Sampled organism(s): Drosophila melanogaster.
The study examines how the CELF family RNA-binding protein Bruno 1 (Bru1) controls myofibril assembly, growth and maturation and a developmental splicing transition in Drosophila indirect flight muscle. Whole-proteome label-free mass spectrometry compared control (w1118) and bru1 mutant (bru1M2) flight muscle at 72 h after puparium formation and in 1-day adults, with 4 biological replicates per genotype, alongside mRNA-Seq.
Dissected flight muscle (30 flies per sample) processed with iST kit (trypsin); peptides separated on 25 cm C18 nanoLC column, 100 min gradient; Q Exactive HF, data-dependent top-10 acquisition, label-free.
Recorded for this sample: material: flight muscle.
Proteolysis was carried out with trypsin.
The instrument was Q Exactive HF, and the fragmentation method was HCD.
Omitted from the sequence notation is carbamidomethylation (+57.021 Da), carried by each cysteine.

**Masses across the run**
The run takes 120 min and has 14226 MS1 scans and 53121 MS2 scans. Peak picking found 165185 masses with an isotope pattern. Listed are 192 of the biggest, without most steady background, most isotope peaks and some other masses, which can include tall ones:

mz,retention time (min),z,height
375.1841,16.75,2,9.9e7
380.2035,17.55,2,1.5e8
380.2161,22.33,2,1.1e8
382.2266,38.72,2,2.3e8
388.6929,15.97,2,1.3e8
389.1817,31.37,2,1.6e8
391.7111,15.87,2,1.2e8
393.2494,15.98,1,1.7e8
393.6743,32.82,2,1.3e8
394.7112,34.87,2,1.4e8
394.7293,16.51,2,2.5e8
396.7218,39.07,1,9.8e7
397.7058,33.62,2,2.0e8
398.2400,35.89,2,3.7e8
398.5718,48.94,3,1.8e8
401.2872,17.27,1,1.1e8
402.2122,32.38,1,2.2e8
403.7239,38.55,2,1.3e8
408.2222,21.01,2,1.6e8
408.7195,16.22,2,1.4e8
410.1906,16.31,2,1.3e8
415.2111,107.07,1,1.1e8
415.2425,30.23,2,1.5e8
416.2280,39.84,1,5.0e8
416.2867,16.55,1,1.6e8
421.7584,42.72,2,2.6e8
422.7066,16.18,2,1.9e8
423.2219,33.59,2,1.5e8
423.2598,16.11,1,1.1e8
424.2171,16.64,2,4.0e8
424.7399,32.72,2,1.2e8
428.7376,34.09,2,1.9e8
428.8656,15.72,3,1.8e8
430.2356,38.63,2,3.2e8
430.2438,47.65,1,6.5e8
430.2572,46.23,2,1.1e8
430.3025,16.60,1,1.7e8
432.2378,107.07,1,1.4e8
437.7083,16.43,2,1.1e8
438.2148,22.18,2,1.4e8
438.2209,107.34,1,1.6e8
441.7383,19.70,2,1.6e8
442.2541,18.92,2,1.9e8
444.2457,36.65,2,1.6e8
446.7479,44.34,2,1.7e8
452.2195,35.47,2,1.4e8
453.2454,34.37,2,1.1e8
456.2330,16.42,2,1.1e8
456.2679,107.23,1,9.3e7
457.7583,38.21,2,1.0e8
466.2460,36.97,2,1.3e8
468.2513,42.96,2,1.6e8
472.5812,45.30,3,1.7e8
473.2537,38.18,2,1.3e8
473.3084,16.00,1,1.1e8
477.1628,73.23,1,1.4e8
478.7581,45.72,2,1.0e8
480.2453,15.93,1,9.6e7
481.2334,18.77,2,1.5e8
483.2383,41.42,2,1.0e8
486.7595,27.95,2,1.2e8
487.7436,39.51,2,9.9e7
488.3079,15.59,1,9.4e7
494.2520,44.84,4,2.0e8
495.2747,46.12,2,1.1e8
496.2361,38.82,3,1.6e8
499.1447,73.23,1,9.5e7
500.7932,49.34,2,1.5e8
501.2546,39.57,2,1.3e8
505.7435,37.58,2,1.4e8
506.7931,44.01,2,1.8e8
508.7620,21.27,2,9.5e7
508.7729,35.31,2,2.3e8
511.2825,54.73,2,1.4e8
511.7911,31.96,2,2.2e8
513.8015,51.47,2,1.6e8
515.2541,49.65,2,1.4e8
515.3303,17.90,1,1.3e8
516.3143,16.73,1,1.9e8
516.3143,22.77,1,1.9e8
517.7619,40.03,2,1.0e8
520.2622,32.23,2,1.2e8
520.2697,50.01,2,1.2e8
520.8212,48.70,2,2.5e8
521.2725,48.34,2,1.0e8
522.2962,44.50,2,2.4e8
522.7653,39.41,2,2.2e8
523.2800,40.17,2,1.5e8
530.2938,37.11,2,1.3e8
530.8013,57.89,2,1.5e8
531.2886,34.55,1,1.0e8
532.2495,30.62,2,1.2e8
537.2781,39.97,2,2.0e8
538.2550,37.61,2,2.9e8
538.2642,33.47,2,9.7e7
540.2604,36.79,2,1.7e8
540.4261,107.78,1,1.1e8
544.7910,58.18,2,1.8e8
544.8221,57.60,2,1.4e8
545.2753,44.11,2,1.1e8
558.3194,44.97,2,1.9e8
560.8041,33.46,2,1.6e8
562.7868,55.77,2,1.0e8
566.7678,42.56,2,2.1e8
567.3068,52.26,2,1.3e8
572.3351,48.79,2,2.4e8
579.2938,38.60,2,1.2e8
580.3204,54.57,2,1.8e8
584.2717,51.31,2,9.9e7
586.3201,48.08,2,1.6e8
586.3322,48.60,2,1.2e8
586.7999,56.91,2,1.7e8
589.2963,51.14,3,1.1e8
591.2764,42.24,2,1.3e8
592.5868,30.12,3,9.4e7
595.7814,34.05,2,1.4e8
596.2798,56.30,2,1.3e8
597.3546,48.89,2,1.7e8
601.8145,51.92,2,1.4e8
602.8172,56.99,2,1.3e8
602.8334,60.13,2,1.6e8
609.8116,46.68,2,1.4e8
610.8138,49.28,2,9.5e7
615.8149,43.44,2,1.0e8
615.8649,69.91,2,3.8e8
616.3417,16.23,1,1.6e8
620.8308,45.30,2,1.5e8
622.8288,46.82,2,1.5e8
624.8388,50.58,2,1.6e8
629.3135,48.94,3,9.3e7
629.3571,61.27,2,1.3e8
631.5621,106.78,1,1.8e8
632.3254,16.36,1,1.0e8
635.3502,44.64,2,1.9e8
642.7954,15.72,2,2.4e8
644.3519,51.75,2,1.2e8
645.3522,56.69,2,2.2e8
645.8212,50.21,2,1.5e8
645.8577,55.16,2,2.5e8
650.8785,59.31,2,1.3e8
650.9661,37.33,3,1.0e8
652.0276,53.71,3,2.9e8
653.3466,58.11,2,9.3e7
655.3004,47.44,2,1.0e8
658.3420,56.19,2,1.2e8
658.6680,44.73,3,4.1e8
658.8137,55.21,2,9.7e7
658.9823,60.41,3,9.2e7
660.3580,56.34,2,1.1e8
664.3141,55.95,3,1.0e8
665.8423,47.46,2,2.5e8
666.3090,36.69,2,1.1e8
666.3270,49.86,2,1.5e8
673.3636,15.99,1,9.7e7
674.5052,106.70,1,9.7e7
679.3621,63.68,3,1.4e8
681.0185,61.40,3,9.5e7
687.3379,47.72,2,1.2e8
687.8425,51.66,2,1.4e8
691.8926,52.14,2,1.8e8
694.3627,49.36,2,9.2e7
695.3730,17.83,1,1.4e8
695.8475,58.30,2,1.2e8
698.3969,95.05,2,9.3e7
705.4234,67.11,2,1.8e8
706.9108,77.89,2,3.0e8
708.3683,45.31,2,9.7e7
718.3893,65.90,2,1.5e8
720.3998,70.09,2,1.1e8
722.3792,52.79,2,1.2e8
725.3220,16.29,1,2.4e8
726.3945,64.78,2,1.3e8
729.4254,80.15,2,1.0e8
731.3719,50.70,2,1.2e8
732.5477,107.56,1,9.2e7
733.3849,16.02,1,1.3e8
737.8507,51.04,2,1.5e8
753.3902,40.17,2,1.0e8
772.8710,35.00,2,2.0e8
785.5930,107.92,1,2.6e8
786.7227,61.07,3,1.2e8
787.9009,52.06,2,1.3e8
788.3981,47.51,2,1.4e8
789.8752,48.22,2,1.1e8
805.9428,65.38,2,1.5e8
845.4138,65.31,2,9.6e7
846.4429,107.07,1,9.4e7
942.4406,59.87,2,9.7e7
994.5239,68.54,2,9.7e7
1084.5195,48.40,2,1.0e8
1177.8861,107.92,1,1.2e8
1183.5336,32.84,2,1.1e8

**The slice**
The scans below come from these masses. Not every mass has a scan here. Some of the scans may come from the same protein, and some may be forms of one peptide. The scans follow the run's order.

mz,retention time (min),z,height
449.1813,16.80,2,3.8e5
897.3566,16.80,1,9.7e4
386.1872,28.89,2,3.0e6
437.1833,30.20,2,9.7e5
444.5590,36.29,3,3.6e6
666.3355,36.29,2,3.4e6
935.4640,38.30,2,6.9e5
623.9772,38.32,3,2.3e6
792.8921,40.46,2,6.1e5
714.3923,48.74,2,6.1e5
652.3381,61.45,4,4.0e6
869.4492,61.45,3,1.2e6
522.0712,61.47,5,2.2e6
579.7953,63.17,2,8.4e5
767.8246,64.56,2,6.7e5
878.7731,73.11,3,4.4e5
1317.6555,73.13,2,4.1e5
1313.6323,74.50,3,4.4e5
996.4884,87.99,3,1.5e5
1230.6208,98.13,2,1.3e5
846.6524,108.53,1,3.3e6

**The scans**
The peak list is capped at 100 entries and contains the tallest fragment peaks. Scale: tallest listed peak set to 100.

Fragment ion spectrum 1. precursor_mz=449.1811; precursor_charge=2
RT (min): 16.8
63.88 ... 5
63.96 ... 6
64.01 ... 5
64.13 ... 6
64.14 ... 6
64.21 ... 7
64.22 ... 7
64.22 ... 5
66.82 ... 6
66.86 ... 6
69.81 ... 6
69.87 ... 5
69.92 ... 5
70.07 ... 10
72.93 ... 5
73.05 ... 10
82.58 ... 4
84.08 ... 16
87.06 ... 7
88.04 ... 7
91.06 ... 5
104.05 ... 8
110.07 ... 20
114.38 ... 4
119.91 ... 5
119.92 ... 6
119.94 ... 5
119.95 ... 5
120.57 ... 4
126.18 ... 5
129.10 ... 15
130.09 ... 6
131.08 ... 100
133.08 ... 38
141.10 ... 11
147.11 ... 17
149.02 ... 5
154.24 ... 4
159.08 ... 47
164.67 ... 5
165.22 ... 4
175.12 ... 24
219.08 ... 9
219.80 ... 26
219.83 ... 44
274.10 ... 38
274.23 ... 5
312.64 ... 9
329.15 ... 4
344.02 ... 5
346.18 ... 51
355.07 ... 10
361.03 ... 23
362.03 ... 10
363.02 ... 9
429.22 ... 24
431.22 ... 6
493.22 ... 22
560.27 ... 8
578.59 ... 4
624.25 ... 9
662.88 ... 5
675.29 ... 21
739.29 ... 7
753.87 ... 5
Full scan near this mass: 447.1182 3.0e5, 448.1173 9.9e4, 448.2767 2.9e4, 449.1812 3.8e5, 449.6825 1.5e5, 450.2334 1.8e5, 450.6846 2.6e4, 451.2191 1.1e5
ID: SADMM[+15.9949]GGGR
Confidence: very high, 99%
Lower-ranked matches: none found
Protein: AFG3 like matrix AAA peptidase subunit 2, isoform A (Afg3l2, Q8T4G5)
Peak assignments: 88.04 Imm-D, 104.05 Imm-M, 131.08 a(2), 159.08 b(2), 175.12 y(1), 274.10 b(3), 312.64 y(6)++, 346.18 y(4), 429.22 y(5)-CH4SO, 493.22 y(5), 675.29 y(7)-CH4SO, 739.29 y(7)

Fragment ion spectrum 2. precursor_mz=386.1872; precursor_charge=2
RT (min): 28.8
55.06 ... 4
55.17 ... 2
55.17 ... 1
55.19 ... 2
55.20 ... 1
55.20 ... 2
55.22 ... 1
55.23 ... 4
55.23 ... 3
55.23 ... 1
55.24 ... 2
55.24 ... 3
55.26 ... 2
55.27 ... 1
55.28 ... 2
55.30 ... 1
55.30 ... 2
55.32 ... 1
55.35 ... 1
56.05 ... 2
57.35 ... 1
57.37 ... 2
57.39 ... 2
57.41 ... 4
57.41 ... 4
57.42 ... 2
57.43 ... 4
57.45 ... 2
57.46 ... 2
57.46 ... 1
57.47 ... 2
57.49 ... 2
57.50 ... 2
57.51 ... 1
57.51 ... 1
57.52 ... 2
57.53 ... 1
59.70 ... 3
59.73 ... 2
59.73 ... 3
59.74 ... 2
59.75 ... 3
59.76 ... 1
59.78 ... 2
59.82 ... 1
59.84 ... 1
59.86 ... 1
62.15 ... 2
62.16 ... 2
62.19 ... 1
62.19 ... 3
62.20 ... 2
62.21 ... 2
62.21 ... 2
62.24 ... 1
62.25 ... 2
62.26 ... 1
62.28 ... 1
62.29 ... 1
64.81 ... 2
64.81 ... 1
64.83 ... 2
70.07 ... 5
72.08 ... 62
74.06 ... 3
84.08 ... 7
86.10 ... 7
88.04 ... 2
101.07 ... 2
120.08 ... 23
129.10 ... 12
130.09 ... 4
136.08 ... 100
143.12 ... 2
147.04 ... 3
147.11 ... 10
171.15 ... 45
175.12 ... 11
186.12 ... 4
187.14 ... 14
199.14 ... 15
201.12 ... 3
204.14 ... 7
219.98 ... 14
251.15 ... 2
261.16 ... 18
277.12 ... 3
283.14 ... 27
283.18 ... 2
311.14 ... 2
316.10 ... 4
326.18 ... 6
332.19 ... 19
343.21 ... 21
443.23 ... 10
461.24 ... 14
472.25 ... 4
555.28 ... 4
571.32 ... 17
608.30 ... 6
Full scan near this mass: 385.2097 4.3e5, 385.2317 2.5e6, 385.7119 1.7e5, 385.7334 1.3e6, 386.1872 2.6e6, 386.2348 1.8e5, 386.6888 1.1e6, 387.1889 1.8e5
ID: YFEAGGK
Confidence: very high, 99%
Lower-ranked matches: none found
Protein: AFG3 like matrix AAA peptidase subunit 2, isoform A (Afg3l2, Q8T4G5)
Peak assignments: 84.08 Imm-K-NH3, 120.08 Imm-F, 129.10 y(1)-H2O, 130.09 y(1)-NH3, 136.08 Imm-Y, 147.11 y(1), 186.12 y(2)-H2O, 204.14 y(2), 261.16 y(3), 283.14 a(2), 311.14 b(2), 332.19 y(4), 443.23 y(5)-H2O, 461.24 y(5), 608.30 y(6)

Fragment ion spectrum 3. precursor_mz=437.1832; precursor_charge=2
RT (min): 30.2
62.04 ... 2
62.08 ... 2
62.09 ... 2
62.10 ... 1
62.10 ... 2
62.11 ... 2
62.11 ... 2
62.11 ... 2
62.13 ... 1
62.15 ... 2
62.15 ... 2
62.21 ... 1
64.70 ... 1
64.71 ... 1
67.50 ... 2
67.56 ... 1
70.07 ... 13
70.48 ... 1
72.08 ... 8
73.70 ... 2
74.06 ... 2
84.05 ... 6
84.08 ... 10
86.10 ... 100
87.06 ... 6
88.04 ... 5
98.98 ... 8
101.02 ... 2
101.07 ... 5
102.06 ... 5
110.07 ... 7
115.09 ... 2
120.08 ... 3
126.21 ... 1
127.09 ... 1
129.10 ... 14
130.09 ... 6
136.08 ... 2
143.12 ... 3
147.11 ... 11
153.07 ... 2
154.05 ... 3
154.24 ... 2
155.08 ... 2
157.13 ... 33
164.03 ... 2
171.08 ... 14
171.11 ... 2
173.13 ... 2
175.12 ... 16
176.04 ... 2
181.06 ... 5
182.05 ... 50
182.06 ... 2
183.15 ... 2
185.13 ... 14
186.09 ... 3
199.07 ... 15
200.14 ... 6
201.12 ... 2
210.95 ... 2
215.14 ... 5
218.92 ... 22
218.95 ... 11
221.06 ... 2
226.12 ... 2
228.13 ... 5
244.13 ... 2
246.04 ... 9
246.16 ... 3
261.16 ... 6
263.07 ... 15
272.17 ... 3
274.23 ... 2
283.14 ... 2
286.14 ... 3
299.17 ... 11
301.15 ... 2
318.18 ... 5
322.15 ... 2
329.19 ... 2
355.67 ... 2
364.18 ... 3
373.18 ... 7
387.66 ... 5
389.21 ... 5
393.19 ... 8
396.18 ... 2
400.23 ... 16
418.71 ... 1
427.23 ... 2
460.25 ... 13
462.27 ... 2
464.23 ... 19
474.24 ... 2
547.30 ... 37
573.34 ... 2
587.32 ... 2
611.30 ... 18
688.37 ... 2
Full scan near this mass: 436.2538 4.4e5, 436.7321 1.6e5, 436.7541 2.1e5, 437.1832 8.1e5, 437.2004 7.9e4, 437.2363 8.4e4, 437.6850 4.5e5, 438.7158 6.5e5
ID: DM[+15.9949]FAM[+15.9949]AR
Confidence: high, 90%
Lower-ranked matches: none found
Protein: AFG3 like matrix AAA peptidase subunit 2, isoform A (Afg3l2, Q8T4G5)
Peak assignments: 88.04 a(1), 120.08 Imm-F, 175.12 y(1), 199.07 b(2)-CH4SO, 246.16 y(2), 263.07 b(2), 329.19 y(3)-CH4SO, 393.19 y(3), 400.23 y(4)-CH4SO, 464.23 y(4), 547.30 y(5)-CH4SO, 611.30 y(5)

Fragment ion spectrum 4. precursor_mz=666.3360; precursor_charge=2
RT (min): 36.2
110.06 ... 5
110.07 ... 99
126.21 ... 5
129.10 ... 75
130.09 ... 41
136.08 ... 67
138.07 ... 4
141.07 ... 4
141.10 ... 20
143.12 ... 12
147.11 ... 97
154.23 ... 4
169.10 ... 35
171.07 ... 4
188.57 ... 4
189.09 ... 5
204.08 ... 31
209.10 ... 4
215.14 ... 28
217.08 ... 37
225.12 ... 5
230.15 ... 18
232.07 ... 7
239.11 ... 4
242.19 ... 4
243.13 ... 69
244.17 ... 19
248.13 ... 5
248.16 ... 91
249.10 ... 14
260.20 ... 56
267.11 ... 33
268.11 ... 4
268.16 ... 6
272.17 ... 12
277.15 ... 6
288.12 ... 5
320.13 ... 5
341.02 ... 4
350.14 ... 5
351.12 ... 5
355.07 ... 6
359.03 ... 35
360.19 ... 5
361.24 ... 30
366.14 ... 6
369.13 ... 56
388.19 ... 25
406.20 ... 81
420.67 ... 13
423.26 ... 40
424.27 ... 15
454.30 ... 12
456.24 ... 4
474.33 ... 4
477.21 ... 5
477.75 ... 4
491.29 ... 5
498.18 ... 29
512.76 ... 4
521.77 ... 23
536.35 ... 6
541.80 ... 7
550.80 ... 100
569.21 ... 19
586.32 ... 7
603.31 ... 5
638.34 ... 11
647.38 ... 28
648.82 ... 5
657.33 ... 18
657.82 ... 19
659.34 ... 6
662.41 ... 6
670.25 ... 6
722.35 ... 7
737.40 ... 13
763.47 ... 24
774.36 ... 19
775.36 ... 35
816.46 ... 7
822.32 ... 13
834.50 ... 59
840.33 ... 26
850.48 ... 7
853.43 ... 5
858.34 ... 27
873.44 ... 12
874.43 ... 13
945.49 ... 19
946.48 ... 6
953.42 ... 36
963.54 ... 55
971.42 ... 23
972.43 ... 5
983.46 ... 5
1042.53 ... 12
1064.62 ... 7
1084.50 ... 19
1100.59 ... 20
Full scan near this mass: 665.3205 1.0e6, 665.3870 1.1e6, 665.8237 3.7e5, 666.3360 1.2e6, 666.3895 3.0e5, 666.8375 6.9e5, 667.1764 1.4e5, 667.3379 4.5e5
ID: CAHEATTSLLTK
Confidence: very high, 99%
Lower-ranked matches: none found
Protein: AFG3 like matrix AAA peptidase subunit 2, isoform A (Afg3l2, Q8T4G5)
Peak assignments: 110.07 Imm-H, 129.10 y(1)-H2O, 130.09 y(1)-NH3, 147.11 y(1), 171.07 int TS-H2O, 189.09 int TS, 204.08 a(2), 209.10 int AH, 215.14 int LT, 230.15 y(2)-H2O, 232.07 b(2), 239.11 int HE-CO, 248.16 y(2), 249.10 int HE-H2O, 267.11 int HE, 351.12 b(3)-H2O, 361.24 y(3), 369.13 b(3), 420.67 b(8)-H2O++, 474.33 y(4), 477.21 b(9)-H2O++, 498.18 b(4), 541.80 y(10)-H2O++, 550.80 y(10)++, 569.21 b(5), 586.32 y(11)++, 657.33 parent-H2O++, 657.82 parent-NH3++, 662.41 y(6), 670.25 b(6), 834.50 y(8), 840.33 b(8)-H2O, 858.34 b(8), 953.42 b(9)-H2O, 963.54 y(9), 971.42 b(9), 1084.50 b(10), 1100.59 y(10)

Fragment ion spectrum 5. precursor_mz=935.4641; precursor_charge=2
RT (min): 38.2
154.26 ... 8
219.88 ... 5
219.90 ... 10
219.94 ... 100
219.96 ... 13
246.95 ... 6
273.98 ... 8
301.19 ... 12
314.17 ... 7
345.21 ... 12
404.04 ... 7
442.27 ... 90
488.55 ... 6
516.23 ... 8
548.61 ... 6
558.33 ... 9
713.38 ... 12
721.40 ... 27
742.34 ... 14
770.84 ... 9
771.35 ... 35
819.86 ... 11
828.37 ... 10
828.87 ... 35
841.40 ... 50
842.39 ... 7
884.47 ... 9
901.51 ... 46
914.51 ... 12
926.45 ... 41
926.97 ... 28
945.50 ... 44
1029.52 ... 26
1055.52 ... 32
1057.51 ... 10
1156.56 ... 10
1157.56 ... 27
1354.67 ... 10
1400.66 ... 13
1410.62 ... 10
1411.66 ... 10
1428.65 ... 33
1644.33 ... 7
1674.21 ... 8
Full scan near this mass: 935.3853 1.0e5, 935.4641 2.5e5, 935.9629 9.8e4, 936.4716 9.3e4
ID: ERTEPLDAGSTPSSPPTK
Confidence: high, 85%
Lower-ranked matches: none found
Protein: AFG3 like matrix AAA peptidase subunit 2, isoform A (Afg3l2, Q8T4G5)
Peak assignments: 345.21 y(3), 442.27 y(4), 516.23 b(4), 713.38 y(7), 841.40 b(7), 926.45 parent-H2O++, 1029.52 y(11), 1157.56 b(11), 1354.67 y(14), 1400.66 a(14), 1410.62 b(14)-H2O, 1428.65 b(14)

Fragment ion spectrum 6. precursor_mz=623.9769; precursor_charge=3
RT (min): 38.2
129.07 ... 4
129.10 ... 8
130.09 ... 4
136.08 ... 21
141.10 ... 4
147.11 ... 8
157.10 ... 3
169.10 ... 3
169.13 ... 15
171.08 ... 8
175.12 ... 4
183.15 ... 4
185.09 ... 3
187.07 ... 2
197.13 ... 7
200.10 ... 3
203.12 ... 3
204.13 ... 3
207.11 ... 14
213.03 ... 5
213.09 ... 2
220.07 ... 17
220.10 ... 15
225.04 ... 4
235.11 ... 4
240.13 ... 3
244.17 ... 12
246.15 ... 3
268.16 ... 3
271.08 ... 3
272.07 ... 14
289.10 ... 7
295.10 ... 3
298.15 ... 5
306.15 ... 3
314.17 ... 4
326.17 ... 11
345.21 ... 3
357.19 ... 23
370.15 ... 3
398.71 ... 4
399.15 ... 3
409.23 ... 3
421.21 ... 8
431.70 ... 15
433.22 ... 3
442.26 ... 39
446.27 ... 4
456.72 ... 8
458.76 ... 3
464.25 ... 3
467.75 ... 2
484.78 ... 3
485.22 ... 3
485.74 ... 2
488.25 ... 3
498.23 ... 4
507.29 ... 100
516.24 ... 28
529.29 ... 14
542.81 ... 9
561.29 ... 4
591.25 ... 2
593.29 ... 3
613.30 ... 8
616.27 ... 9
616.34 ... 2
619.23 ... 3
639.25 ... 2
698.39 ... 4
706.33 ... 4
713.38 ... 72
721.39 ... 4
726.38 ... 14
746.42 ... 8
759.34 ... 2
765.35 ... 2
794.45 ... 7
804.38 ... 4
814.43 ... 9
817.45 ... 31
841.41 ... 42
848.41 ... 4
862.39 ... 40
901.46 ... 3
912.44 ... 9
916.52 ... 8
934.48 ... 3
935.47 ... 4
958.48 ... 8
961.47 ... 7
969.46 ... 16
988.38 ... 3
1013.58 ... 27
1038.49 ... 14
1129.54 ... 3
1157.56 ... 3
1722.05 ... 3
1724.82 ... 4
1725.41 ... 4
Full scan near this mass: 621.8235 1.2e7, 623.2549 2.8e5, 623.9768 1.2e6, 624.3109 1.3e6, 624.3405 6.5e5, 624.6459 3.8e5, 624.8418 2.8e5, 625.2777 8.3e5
The same neutral mass as scan 5, in a different charge state and at about the same time. Shared peaks include scan 5's b(4), b(7), b(11), y(3), y(4) and y(7).
ID: ERTEPLDAGSTPSSPPTK
Confidence: very high, 99%
Lower-ranked matches: none found
Protein: AFG3 like matrix AAA peptidase subunit 2, isoform A (Afg3l2, Q8T4G5)
Peak assignments: 129.10 y(1)-H2O, 130.09 y(1)-NH3, 147.11 y(1), 298.15 b(5)-H2O++, 326.17 int PLD, 345.21 y(3), 357.19 y(7)++, 398.71 y(8)-H2O++, 421.21 b(7)++, 442.26 y(4), 456.72 b(8)++, 488.25 a(4), 498.23 b(4)-H2O, 516.24 b(4), 529.29 y(5), 613.30 b(5), 698.39 a(6), 706.33 b(14)-NH3++, 713.38 y(7), 726.38 b(6), 814.43 y(8), 841.41 b(7), 901.46 y(9), 912.44 b(8), 958.48 y(10), 969.46 b(9), 1038.49 b(10)-H2O, 1129.54 a(11), 1157.56 b(11)

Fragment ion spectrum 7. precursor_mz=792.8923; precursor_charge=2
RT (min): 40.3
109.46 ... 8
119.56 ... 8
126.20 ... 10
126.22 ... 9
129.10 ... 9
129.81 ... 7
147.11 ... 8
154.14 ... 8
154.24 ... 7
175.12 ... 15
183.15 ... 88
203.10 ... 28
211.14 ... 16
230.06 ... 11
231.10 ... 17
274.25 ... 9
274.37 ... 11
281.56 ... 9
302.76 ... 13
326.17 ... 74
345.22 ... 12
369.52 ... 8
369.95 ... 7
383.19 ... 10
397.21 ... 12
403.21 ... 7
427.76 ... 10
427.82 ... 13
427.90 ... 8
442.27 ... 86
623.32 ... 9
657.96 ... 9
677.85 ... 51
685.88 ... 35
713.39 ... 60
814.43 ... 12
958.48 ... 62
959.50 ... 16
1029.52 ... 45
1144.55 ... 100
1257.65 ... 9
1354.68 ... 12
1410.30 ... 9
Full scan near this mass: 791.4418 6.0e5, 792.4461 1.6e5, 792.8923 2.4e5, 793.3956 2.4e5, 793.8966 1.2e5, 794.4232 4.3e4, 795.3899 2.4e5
Relative to scan 6, the neutral mass is about 285.14 Da lighter. Recurring here: that scan's y(1), y(3), y(4), y(7), y(8) and y(10). Shifted by that mass: that scan's b(4) to 231.10 (b(2) here).
ID: TEPLDAGSTPSSPPTK
Confidence: very high, 99%
Lower-ranked matches: none found
Protein: AFG3 like matrix AAA peptidase subunit 2, isoform A (Afg3l2, Q8T4G5)
Peak assignments: 129.10 y(1)-H2O, 147.11 y(1), 183.15 int PL-CO, 203.10 a(2), 211.14 int PL, 231.10 b(2), 326.17 int PLD, 345.22 y(3), 383.19 int SPPT, 397.21 int PLDA, 442.27 y(4), 677.85 y(14)++, 713.39 y(7), 814.43 y(8), 958.48 y(10), 1029.52 y(11), 1144.55 y(12), 1257.65 y(13), 1354.68 y(14)

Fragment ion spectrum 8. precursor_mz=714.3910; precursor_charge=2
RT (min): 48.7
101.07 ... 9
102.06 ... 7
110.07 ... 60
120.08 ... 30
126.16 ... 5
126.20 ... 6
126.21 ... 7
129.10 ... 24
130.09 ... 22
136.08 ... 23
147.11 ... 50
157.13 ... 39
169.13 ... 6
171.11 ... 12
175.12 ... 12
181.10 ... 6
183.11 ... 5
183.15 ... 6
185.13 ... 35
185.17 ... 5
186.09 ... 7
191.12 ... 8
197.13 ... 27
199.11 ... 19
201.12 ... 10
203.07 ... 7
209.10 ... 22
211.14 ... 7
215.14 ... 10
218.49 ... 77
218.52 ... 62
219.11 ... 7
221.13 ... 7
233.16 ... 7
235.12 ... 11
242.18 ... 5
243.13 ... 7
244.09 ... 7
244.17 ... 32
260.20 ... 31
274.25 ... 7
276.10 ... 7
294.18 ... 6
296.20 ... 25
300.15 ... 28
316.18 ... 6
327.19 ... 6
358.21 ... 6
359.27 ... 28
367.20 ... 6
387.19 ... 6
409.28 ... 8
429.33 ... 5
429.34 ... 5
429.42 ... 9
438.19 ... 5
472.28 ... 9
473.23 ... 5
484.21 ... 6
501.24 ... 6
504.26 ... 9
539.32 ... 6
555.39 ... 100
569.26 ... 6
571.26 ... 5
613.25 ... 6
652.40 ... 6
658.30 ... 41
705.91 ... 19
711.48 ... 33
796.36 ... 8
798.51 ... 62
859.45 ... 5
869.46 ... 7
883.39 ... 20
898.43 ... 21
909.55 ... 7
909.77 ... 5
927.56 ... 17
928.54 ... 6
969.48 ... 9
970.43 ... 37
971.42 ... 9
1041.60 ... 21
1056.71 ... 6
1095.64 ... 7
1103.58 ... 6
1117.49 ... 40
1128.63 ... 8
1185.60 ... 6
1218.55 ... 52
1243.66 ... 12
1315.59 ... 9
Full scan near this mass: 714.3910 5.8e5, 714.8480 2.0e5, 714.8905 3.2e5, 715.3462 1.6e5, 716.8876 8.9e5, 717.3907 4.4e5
ID: IADSNESGVPVVIK
Confidence: very high, 99%
Lower-ranked matches: none found
Protein: Iron-sulfur cluster transfer protein Nubpl (Nubpl, Q9V9M8)
Peak assignments: 102.06 Imm-E, 129.10 y(1)-H2O, 130.09 y(1)-NH3, 147.11 y(1), 157.13 a(2), 185.13 b(2), 242.18 y(2)-H2O, 260.20 y(2), 296.20 int VPV, 300.15 b(3), 359.27 y(3), 387.19 b(4), 409.28 int PVVI, 484.21 b(5)-NH3, 501.24 b(5), 555.39 y(5), 613.25 b(6)-NH3, 711.48 y(7), 798.51 y(8), 909.55 y(9)-H2O, 927.56 y(9), 1041.60 y(10), 1128.63 y(11), 1243.66 y(12)
Further peaks fit a co-eluting peptide: IPTFSSYEHGYK, 2+, precursor 714.84. Ions: 211.14 b(2), 367.20 y(3), 504.26 y(4), 796.36 y(6), 883.39 y(7), 970.43 y(8), 1117.49 y(9), 1218.55 y(10)

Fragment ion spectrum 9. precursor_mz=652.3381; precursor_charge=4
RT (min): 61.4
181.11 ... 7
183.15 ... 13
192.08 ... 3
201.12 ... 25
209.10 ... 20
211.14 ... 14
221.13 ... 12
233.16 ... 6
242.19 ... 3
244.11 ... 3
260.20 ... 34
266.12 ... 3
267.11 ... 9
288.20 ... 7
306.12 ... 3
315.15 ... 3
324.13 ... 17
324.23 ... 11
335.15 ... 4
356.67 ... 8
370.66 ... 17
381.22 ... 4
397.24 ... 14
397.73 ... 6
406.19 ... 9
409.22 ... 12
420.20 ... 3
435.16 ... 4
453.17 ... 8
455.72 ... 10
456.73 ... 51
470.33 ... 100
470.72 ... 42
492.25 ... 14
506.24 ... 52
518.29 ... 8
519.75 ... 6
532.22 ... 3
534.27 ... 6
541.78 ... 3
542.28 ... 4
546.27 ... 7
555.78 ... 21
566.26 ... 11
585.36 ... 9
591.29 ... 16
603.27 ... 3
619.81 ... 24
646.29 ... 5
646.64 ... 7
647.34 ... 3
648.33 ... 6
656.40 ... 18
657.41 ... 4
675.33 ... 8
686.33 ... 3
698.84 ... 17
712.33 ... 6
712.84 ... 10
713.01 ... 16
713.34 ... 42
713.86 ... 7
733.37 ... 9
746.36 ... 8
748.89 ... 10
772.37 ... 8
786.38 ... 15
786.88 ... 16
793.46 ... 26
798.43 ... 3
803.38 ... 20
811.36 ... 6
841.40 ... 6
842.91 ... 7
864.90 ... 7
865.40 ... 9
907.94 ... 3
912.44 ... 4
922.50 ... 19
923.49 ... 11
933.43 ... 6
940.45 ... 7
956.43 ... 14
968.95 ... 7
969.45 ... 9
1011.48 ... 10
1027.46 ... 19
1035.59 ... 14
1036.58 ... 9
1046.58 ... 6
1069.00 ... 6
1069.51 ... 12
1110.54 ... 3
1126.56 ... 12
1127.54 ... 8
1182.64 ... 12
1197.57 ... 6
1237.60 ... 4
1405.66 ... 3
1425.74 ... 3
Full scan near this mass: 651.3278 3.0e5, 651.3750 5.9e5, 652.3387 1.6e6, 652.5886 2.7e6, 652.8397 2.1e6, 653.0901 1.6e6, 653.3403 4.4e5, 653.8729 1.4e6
ID: TVAHHEAGHAVAGWFLEHADPLLK
Confidence: very high, 99%
Lower-ranked matches: none found
Protein: AFG3 like matrix AAA peptidase subunit 2, isoform A (Afg3l2, Q8T4G5)
Peak assignments: 181.11 int AH-CO, 183.15 int PL-CO, 201.12 b(2), 209.10 int AH, 211.14 int PL, 242.19 y(2)-H2O, 244.11 int GW, 260.20 y(2), 266.12 int AGH, 267.11 int HE, 315.15 int AGW, 324.13 int HAD, 324.23 int PLL, 381.22 a(4), 397.24 y(7)++, 409.22 b(4), 453.17 int EHAD, 470.33 y(4), 470.72 b(9)++, 506.24 b(10)++, 518.29 y(9)++, 546.27 b(5), 555.78 b(11)++, 585.36 y(5), 591.29 b(12)++, 619.81 b(13)++, 656.40 y(6), 675.33 b(6), 712.84 b(14)++, 713.01 b(20)+++, 733.37 y(20)+++, 746.36 b(7), 748.89 y(13)++, 786.38 b(15)++, 786.88 b(15)++ isotope, 793.46 y(7), 798.43 y(14)++, 803.38 b(8), 842.91 b(16)++, 912.44 a(9), 922.50 y(8), 940.45 b(9), 1011.48 b(10), 1035.59 y(9), 1069.00 b(20)++, 1110.54 b(11), 1182.64 y(10), 1425.74 y(12)

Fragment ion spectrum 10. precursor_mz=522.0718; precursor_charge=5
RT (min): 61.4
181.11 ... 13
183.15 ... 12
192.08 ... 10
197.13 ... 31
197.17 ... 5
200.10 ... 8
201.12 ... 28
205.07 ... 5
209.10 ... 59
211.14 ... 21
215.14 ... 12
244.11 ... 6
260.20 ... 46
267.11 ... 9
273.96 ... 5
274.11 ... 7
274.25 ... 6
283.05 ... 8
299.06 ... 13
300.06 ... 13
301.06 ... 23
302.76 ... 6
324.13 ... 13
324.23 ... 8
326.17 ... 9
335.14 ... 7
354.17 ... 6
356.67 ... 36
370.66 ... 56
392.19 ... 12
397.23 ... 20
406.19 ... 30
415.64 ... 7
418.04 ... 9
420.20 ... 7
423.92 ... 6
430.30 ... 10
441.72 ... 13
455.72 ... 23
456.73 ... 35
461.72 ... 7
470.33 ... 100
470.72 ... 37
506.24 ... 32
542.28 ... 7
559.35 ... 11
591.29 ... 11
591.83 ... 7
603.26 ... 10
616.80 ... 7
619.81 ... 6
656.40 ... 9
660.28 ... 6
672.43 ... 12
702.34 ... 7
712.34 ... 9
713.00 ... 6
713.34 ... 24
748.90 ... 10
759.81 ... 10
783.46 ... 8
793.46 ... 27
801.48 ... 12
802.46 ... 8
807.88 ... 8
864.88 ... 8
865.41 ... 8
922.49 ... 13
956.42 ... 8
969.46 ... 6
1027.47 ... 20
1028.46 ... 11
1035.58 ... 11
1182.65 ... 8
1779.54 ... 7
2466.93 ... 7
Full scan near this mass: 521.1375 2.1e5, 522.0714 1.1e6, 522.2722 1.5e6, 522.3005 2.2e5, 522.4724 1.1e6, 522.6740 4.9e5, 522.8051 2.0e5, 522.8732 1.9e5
Same neutral mass as scan 9, at another charge and at about the same time. The peaks in common include that scan's y(4), y(6), y(7), y(7)++, y(8), y(9), y(10) and y(13)++.
ID: TVAHHEAGHAVAGWFLEHADPLLK
Confidence: very high, 99%
Lower-ranked matches: none found
Protein: AFG3 like matrix AAA peptidase subunit 2, isoform A (Afg3l2, Q8T4G5)
Peak assignments: 201.12 b(2), 260.20 y(2), 324.13 int HAD, 324.23 int PLL, 397.23 y(7)++, 461.72 b(9)-H2O++, 470.33 y(4), 470.72 b(9)++, 506.24 b(10)++, 591.29 b(12)++, 591.83 y(10)++, 619.81 b(13)++, 656.40 y(6), 713.00 b(20)+++, 748.90 y(13)++, 793.46 y(7), 922.49 y(8), 1035.58 y(9), 1182.65 y(10)

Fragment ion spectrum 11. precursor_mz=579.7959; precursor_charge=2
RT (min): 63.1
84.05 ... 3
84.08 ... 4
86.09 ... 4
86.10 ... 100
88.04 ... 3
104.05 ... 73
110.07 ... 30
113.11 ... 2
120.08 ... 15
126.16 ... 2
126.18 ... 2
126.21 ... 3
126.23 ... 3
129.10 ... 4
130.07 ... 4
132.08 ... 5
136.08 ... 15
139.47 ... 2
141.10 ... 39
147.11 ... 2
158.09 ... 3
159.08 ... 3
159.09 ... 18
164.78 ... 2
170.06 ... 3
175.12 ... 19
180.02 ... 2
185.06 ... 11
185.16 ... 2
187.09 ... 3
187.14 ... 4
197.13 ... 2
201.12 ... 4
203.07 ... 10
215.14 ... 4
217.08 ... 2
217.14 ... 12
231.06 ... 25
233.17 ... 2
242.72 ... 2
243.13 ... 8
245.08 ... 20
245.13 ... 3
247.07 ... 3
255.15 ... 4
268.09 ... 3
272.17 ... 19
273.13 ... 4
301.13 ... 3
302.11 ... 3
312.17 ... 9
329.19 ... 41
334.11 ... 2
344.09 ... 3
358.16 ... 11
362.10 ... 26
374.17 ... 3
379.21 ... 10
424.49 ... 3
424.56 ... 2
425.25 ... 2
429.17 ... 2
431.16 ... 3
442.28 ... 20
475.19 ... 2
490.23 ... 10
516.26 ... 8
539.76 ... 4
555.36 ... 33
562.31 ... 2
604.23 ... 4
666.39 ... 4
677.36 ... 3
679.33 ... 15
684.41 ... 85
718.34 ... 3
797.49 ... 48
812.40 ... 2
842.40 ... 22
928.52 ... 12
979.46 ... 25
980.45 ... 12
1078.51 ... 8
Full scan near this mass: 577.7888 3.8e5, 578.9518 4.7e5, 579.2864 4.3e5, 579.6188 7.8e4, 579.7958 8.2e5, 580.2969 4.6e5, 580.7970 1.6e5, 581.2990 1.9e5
ID: DDMIELLGPR
Confidence: very high, 99%
Lower-ranked matches: none found
Protein: AFG3 like matrix AAA peptidase subunit 2, isoform A (Afg3l2, Q8T4G5)
Peak assignments: 84.05 Imm-E-H2O, 86.10 Imm-L/I, 88.04 a(1), 104.05 Imm-M, 158.09 y(1)-NH3, 175.12 y(1), 203.07 a(2), 215.14 int IE-CO, 217.14 int MI-CO, 231.06 b(2), 243.13 int IE, 245.13 int MI, 247.07 int DM, 255.15 y(2)-NH3, 272.17 y(2), 312.17 y(3)-NH3, 329.19 y(3), 334.11 a(3), 344.09 b(3)-H2O, 362.10 b(3), 374.17 int MIE, 425.25 y(4)-NH3, 442.28 y(4), 475.19 b(4), 555.36 y(5), 604.23 b(5), 666.39 y(6)-H2O, 684.41 y(6), 797.49 y(7), 812.40 b(7)-H2O, 928.52 y(8)

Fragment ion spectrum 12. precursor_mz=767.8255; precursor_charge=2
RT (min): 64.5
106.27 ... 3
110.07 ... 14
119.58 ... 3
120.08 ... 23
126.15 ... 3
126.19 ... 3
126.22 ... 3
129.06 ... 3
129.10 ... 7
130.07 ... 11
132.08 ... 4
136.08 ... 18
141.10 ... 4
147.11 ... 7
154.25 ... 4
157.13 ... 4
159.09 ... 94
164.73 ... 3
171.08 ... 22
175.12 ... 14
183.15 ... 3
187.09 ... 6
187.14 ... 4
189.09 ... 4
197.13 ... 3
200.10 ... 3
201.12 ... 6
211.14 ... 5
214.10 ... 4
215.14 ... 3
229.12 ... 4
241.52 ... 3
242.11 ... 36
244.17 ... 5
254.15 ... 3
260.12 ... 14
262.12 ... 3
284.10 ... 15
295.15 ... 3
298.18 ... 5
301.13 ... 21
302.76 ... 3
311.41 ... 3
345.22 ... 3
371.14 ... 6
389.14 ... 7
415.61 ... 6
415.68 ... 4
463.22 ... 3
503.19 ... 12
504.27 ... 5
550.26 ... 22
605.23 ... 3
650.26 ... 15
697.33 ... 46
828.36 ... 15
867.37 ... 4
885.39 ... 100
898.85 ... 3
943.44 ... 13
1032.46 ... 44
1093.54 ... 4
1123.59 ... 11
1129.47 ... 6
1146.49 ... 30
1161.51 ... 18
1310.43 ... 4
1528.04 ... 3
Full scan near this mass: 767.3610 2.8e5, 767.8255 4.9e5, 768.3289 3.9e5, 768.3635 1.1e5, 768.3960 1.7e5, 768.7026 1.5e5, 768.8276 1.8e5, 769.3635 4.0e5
ID: SDWNFGMFSNSSR
Confidence: very high, 99%
Lower-ranked matches: none found
Protein: AFG3 like matrix AAA peptidase subunit 2, isoform A (Afg3l2, Q8T4G5)
Peak assignments: 120.08 Imm-F, 159.09 Imm-W, 175.12 y(1), 301.13 int WN, 371.14 b(3)-H2O, 389.14 b(3), 463.22 y(4), 503.19 b(4), 550.26 y(5), 650.26 b(5), 697.33 y(6), 828.36 y(7), 867.37 y(8)-H2O, 885.39 y(8), 1032.46 y(9), 1129.47 y(10)-NH3, 1146.49 y(10)

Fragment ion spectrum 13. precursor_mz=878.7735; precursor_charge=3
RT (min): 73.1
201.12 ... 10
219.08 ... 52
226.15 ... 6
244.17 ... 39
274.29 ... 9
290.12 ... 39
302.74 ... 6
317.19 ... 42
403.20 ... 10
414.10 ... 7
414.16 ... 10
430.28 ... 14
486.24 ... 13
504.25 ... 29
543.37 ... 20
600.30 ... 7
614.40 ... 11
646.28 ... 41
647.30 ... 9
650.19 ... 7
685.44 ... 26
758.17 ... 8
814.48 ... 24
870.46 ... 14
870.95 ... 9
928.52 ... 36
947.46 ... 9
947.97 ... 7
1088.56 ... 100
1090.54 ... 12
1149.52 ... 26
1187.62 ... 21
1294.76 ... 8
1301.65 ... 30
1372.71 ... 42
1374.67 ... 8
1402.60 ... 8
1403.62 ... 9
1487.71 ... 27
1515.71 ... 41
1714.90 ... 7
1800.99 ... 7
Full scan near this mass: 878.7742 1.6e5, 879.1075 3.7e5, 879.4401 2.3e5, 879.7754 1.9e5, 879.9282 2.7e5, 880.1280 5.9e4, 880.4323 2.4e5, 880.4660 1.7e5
ID: M[+15.9949]AALTPGFTGADIANVCNEAALIAAR
Confidence: very high, 99%
Lower-ranked matches: none found
Protein: AFG3 like matrix AAA peptidase subunit 2, isoform A (Afg3l2, Q8T4G5)
Peak assignments: 219.08 b(2), 290.12 b(3), 317.19 y(3), 403.20 b(4), 430.28 y(4), 486.24 b(5)-H2O, 504.25 b(5), 543.37 y(5), 614.40 y(6), 685.44 y(7), 814.48 y(8), 928.52 y(9), 1088.56 y(10), 1149.52 b(12), 1187.62 y(11), 1301.65 y(12), 1372.71 y(13)

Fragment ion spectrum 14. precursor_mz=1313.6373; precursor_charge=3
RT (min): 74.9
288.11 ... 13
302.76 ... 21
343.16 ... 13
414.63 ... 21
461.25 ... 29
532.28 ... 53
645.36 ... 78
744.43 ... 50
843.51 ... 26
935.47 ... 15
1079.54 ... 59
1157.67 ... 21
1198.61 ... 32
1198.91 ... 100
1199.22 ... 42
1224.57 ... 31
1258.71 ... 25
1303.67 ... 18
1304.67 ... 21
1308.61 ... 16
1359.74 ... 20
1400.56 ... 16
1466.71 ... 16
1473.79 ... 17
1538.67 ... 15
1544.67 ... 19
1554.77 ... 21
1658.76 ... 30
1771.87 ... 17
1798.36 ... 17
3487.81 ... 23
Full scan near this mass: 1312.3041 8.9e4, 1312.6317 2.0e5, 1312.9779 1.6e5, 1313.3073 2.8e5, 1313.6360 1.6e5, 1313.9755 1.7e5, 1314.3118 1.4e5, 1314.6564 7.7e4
ID: TFGGHSEQENTLN[+0.9840]QLLVEM[+15.9949]DGFNTTTNVVVLAATNR with an M+1 precursor
Confidence: very low, 35%
Lower-ranked matches: TFGGHSEQEN[+0.9840]TLNQLLVEM[+15.9949]DGFNTTTNVVVLAATNR with an M+1 precursor (very low, 35%); TFGGHSEQENTLNQ[+0.9840]LLVEM[+15.9949]DGFNTTTNVVVLAATNR with an M+1 precursor (very low, 10%); TFGGHSEQ[+0.9840]ENTLNQLLVEM[+15.9949]DGFNTTTNVVVLAATNR with an M+1 precursor (very low, 10%)
Protein: AFG3 like matrix AAA peptidase subunit 2, isoform A (Afg3l2, Q8T4G5)
Peak assignments under the best match: 461.25 y(4), 532.28 y(5), 645.36 y(6), 744.43 y(7), 843.51 y(8), 1157.67 y(11), 1258.71 y(12), 1359.74 y(13), 1473.79 y(14), 1544.67 b(14)

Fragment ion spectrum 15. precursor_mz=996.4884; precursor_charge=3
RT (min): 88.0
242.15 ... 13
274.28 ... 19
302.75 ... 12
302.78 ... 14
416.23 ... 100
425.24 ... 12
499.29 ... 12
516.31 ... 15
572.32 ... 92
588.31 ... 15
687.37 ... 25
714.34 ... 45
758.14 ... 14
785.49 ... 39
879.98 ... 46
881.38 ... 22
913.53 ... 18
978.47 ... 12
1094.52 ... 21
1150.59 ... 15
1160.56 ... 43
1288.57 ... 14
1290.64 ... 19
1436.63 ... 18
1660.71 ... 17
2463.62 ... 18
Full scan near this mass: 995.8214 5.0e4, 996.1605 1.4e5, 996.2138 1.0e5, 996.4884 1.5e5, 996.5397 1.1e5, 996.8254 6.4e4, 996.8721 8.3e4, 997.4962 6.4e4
ID: ATAGEANVPFITVSGSEFLEM[+15.9949]FVGVGPSR with an M+2 precursor
Confidence: low, 50%
Lower-ranked matches: ATAGEAN[+0.9840]VPFITVSGSEFLEM[+15.9949]FVGVGPSR with an M+1 precursor (very low, 10%)
The 1 Da shift has two readings: isotope or deamidation.
Protein: AFG3 like matrix AAA peptidase subunit 2, isoform A (Afg3l2, Q8T4G5), if the peptide is right
Peak assignments under the best match: 416.23 y(4), 572.32 y(6), 714.34 b(8), 1094.52 y(10)

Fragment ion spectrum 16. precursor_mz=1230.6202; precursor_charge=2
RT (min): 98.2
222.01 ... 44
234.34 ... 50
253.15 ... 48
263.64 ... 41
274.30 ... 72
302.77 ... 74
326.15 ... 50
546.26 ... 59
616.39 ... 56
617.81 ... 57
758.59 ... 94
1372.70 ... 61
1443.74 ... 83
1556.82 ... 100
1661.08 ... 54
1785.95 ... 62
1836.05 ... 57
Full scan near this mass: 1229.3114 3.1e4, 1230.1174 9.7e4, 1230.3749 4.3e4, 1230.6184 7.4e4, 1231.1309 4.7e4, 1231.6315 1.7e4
ID: YSYLFTQLAEEITQILNEQR with an M+1 precursor
Confidence: moderate, 70%
Lower-ranked matches: YSYLFTQ[+0.9840]LAEEITQILNEQR (very low, 20%)
The 1 Da shift has two readings: isotope or deamidation.
Protein: Iron-sulfur cluster transfer protein Nubpl (Nubpl, Q9V9M8)
Peak assignments under the best match: 546.26 y(4), 1372.70 y(11), 1443.74 y(12), 1556.82 y(13)

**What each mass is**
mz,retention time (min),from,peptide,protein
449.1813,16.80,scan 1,SADMM[+15.9949]GGGR,Afg3l2
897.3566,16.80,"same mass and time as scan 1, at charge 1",SADMM[+15.9949]GGGR,Afg3l2
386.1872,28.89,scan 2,YFEAGGK,Afg3l2
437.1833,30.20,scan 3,DM[+15.9949]FAM[+15.9949]AR,Afg3l2
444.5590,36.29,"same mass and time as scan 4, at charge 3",CAHEATTSLLTK,Afg3l2
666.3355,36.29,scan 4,CAHEATTSLLTK,Afg3l2
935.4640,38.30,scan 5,ERTEPLDAGSTPSSPPTK,Afg3l2
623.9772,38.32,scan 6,ERTEPLDAGSTPSSPPTK,Afg3l2
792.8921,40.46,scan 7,TEPLDAGSTPSSPPTK,Afg3l2
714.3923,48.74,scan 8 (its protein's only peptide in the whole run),IADSNESGVPVVIK,Nubpl (rests on one peptide)
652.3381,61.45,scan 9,TVAHHEAGHAVAGWFLEHADPLLK,Afg3l2
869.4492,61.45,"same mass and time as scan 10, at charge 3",TVAHHEAGHAVAGWFLEHADPLLK,Afg3l2
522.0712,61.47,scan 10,TVAHHEAGHAVAGWFLEHADPLLK,Afg3l2
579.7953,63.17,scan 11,DDMIELLGPR,Afg3l2
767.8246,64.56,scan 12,SDWNFGMFSNSSR,Afg3l2
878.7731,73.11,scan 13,M[+15.9949]AALTPGFTGADIANVCNEAALIAAR,Afg3l2
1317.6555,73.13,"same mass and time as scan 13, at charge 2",M[+15.9949]AALTPGFTGADIANVCNEAALIAAR,Afg3l2
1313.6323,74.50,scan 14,TFGGHSEQENTLN[+0.9840]QLLVEM[+15.9949]DGFNTTTNVVVLAATNR with an M+1 precursor (uncertain),Afg3l2
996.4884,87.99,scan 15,ATAGEANVPFITVSGSEFLEM[+15.9949]FVGVGPSR with an M+2 precursor (only a guess),"Afg3l2, if the peptide is right"
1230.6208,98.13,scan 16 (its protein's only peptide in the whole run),YSYLFTQLAEEITQILNEQR with an M+1 precursor (uncertain),Nubpl (rests on one peptide)
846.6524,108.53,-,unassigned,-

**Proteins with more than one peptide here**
- Scans 1, 2, 3, 4, 5, 6, 7, 9, 10, 11, 12, 13 and 14: 11 peptides of AFG3 like matrix AAA peptidase subunit 2, isoform A (Afg3l2, Q8T4G5). These scans cover residues 73-79, 124-136, 291-299, 411-417, 440-475, 527-552, 588-611, 725-736, 757-766 and 802-819 of its 826 residues. Scan 15 may belong here too.
- Scans 8 and 16: 2 peptides of Iron-sulfur cluster transfer protein Nubpl (Nubpl, Q9V9M8). These scans cover residues 245-258 and 264-283 of its 293 residues.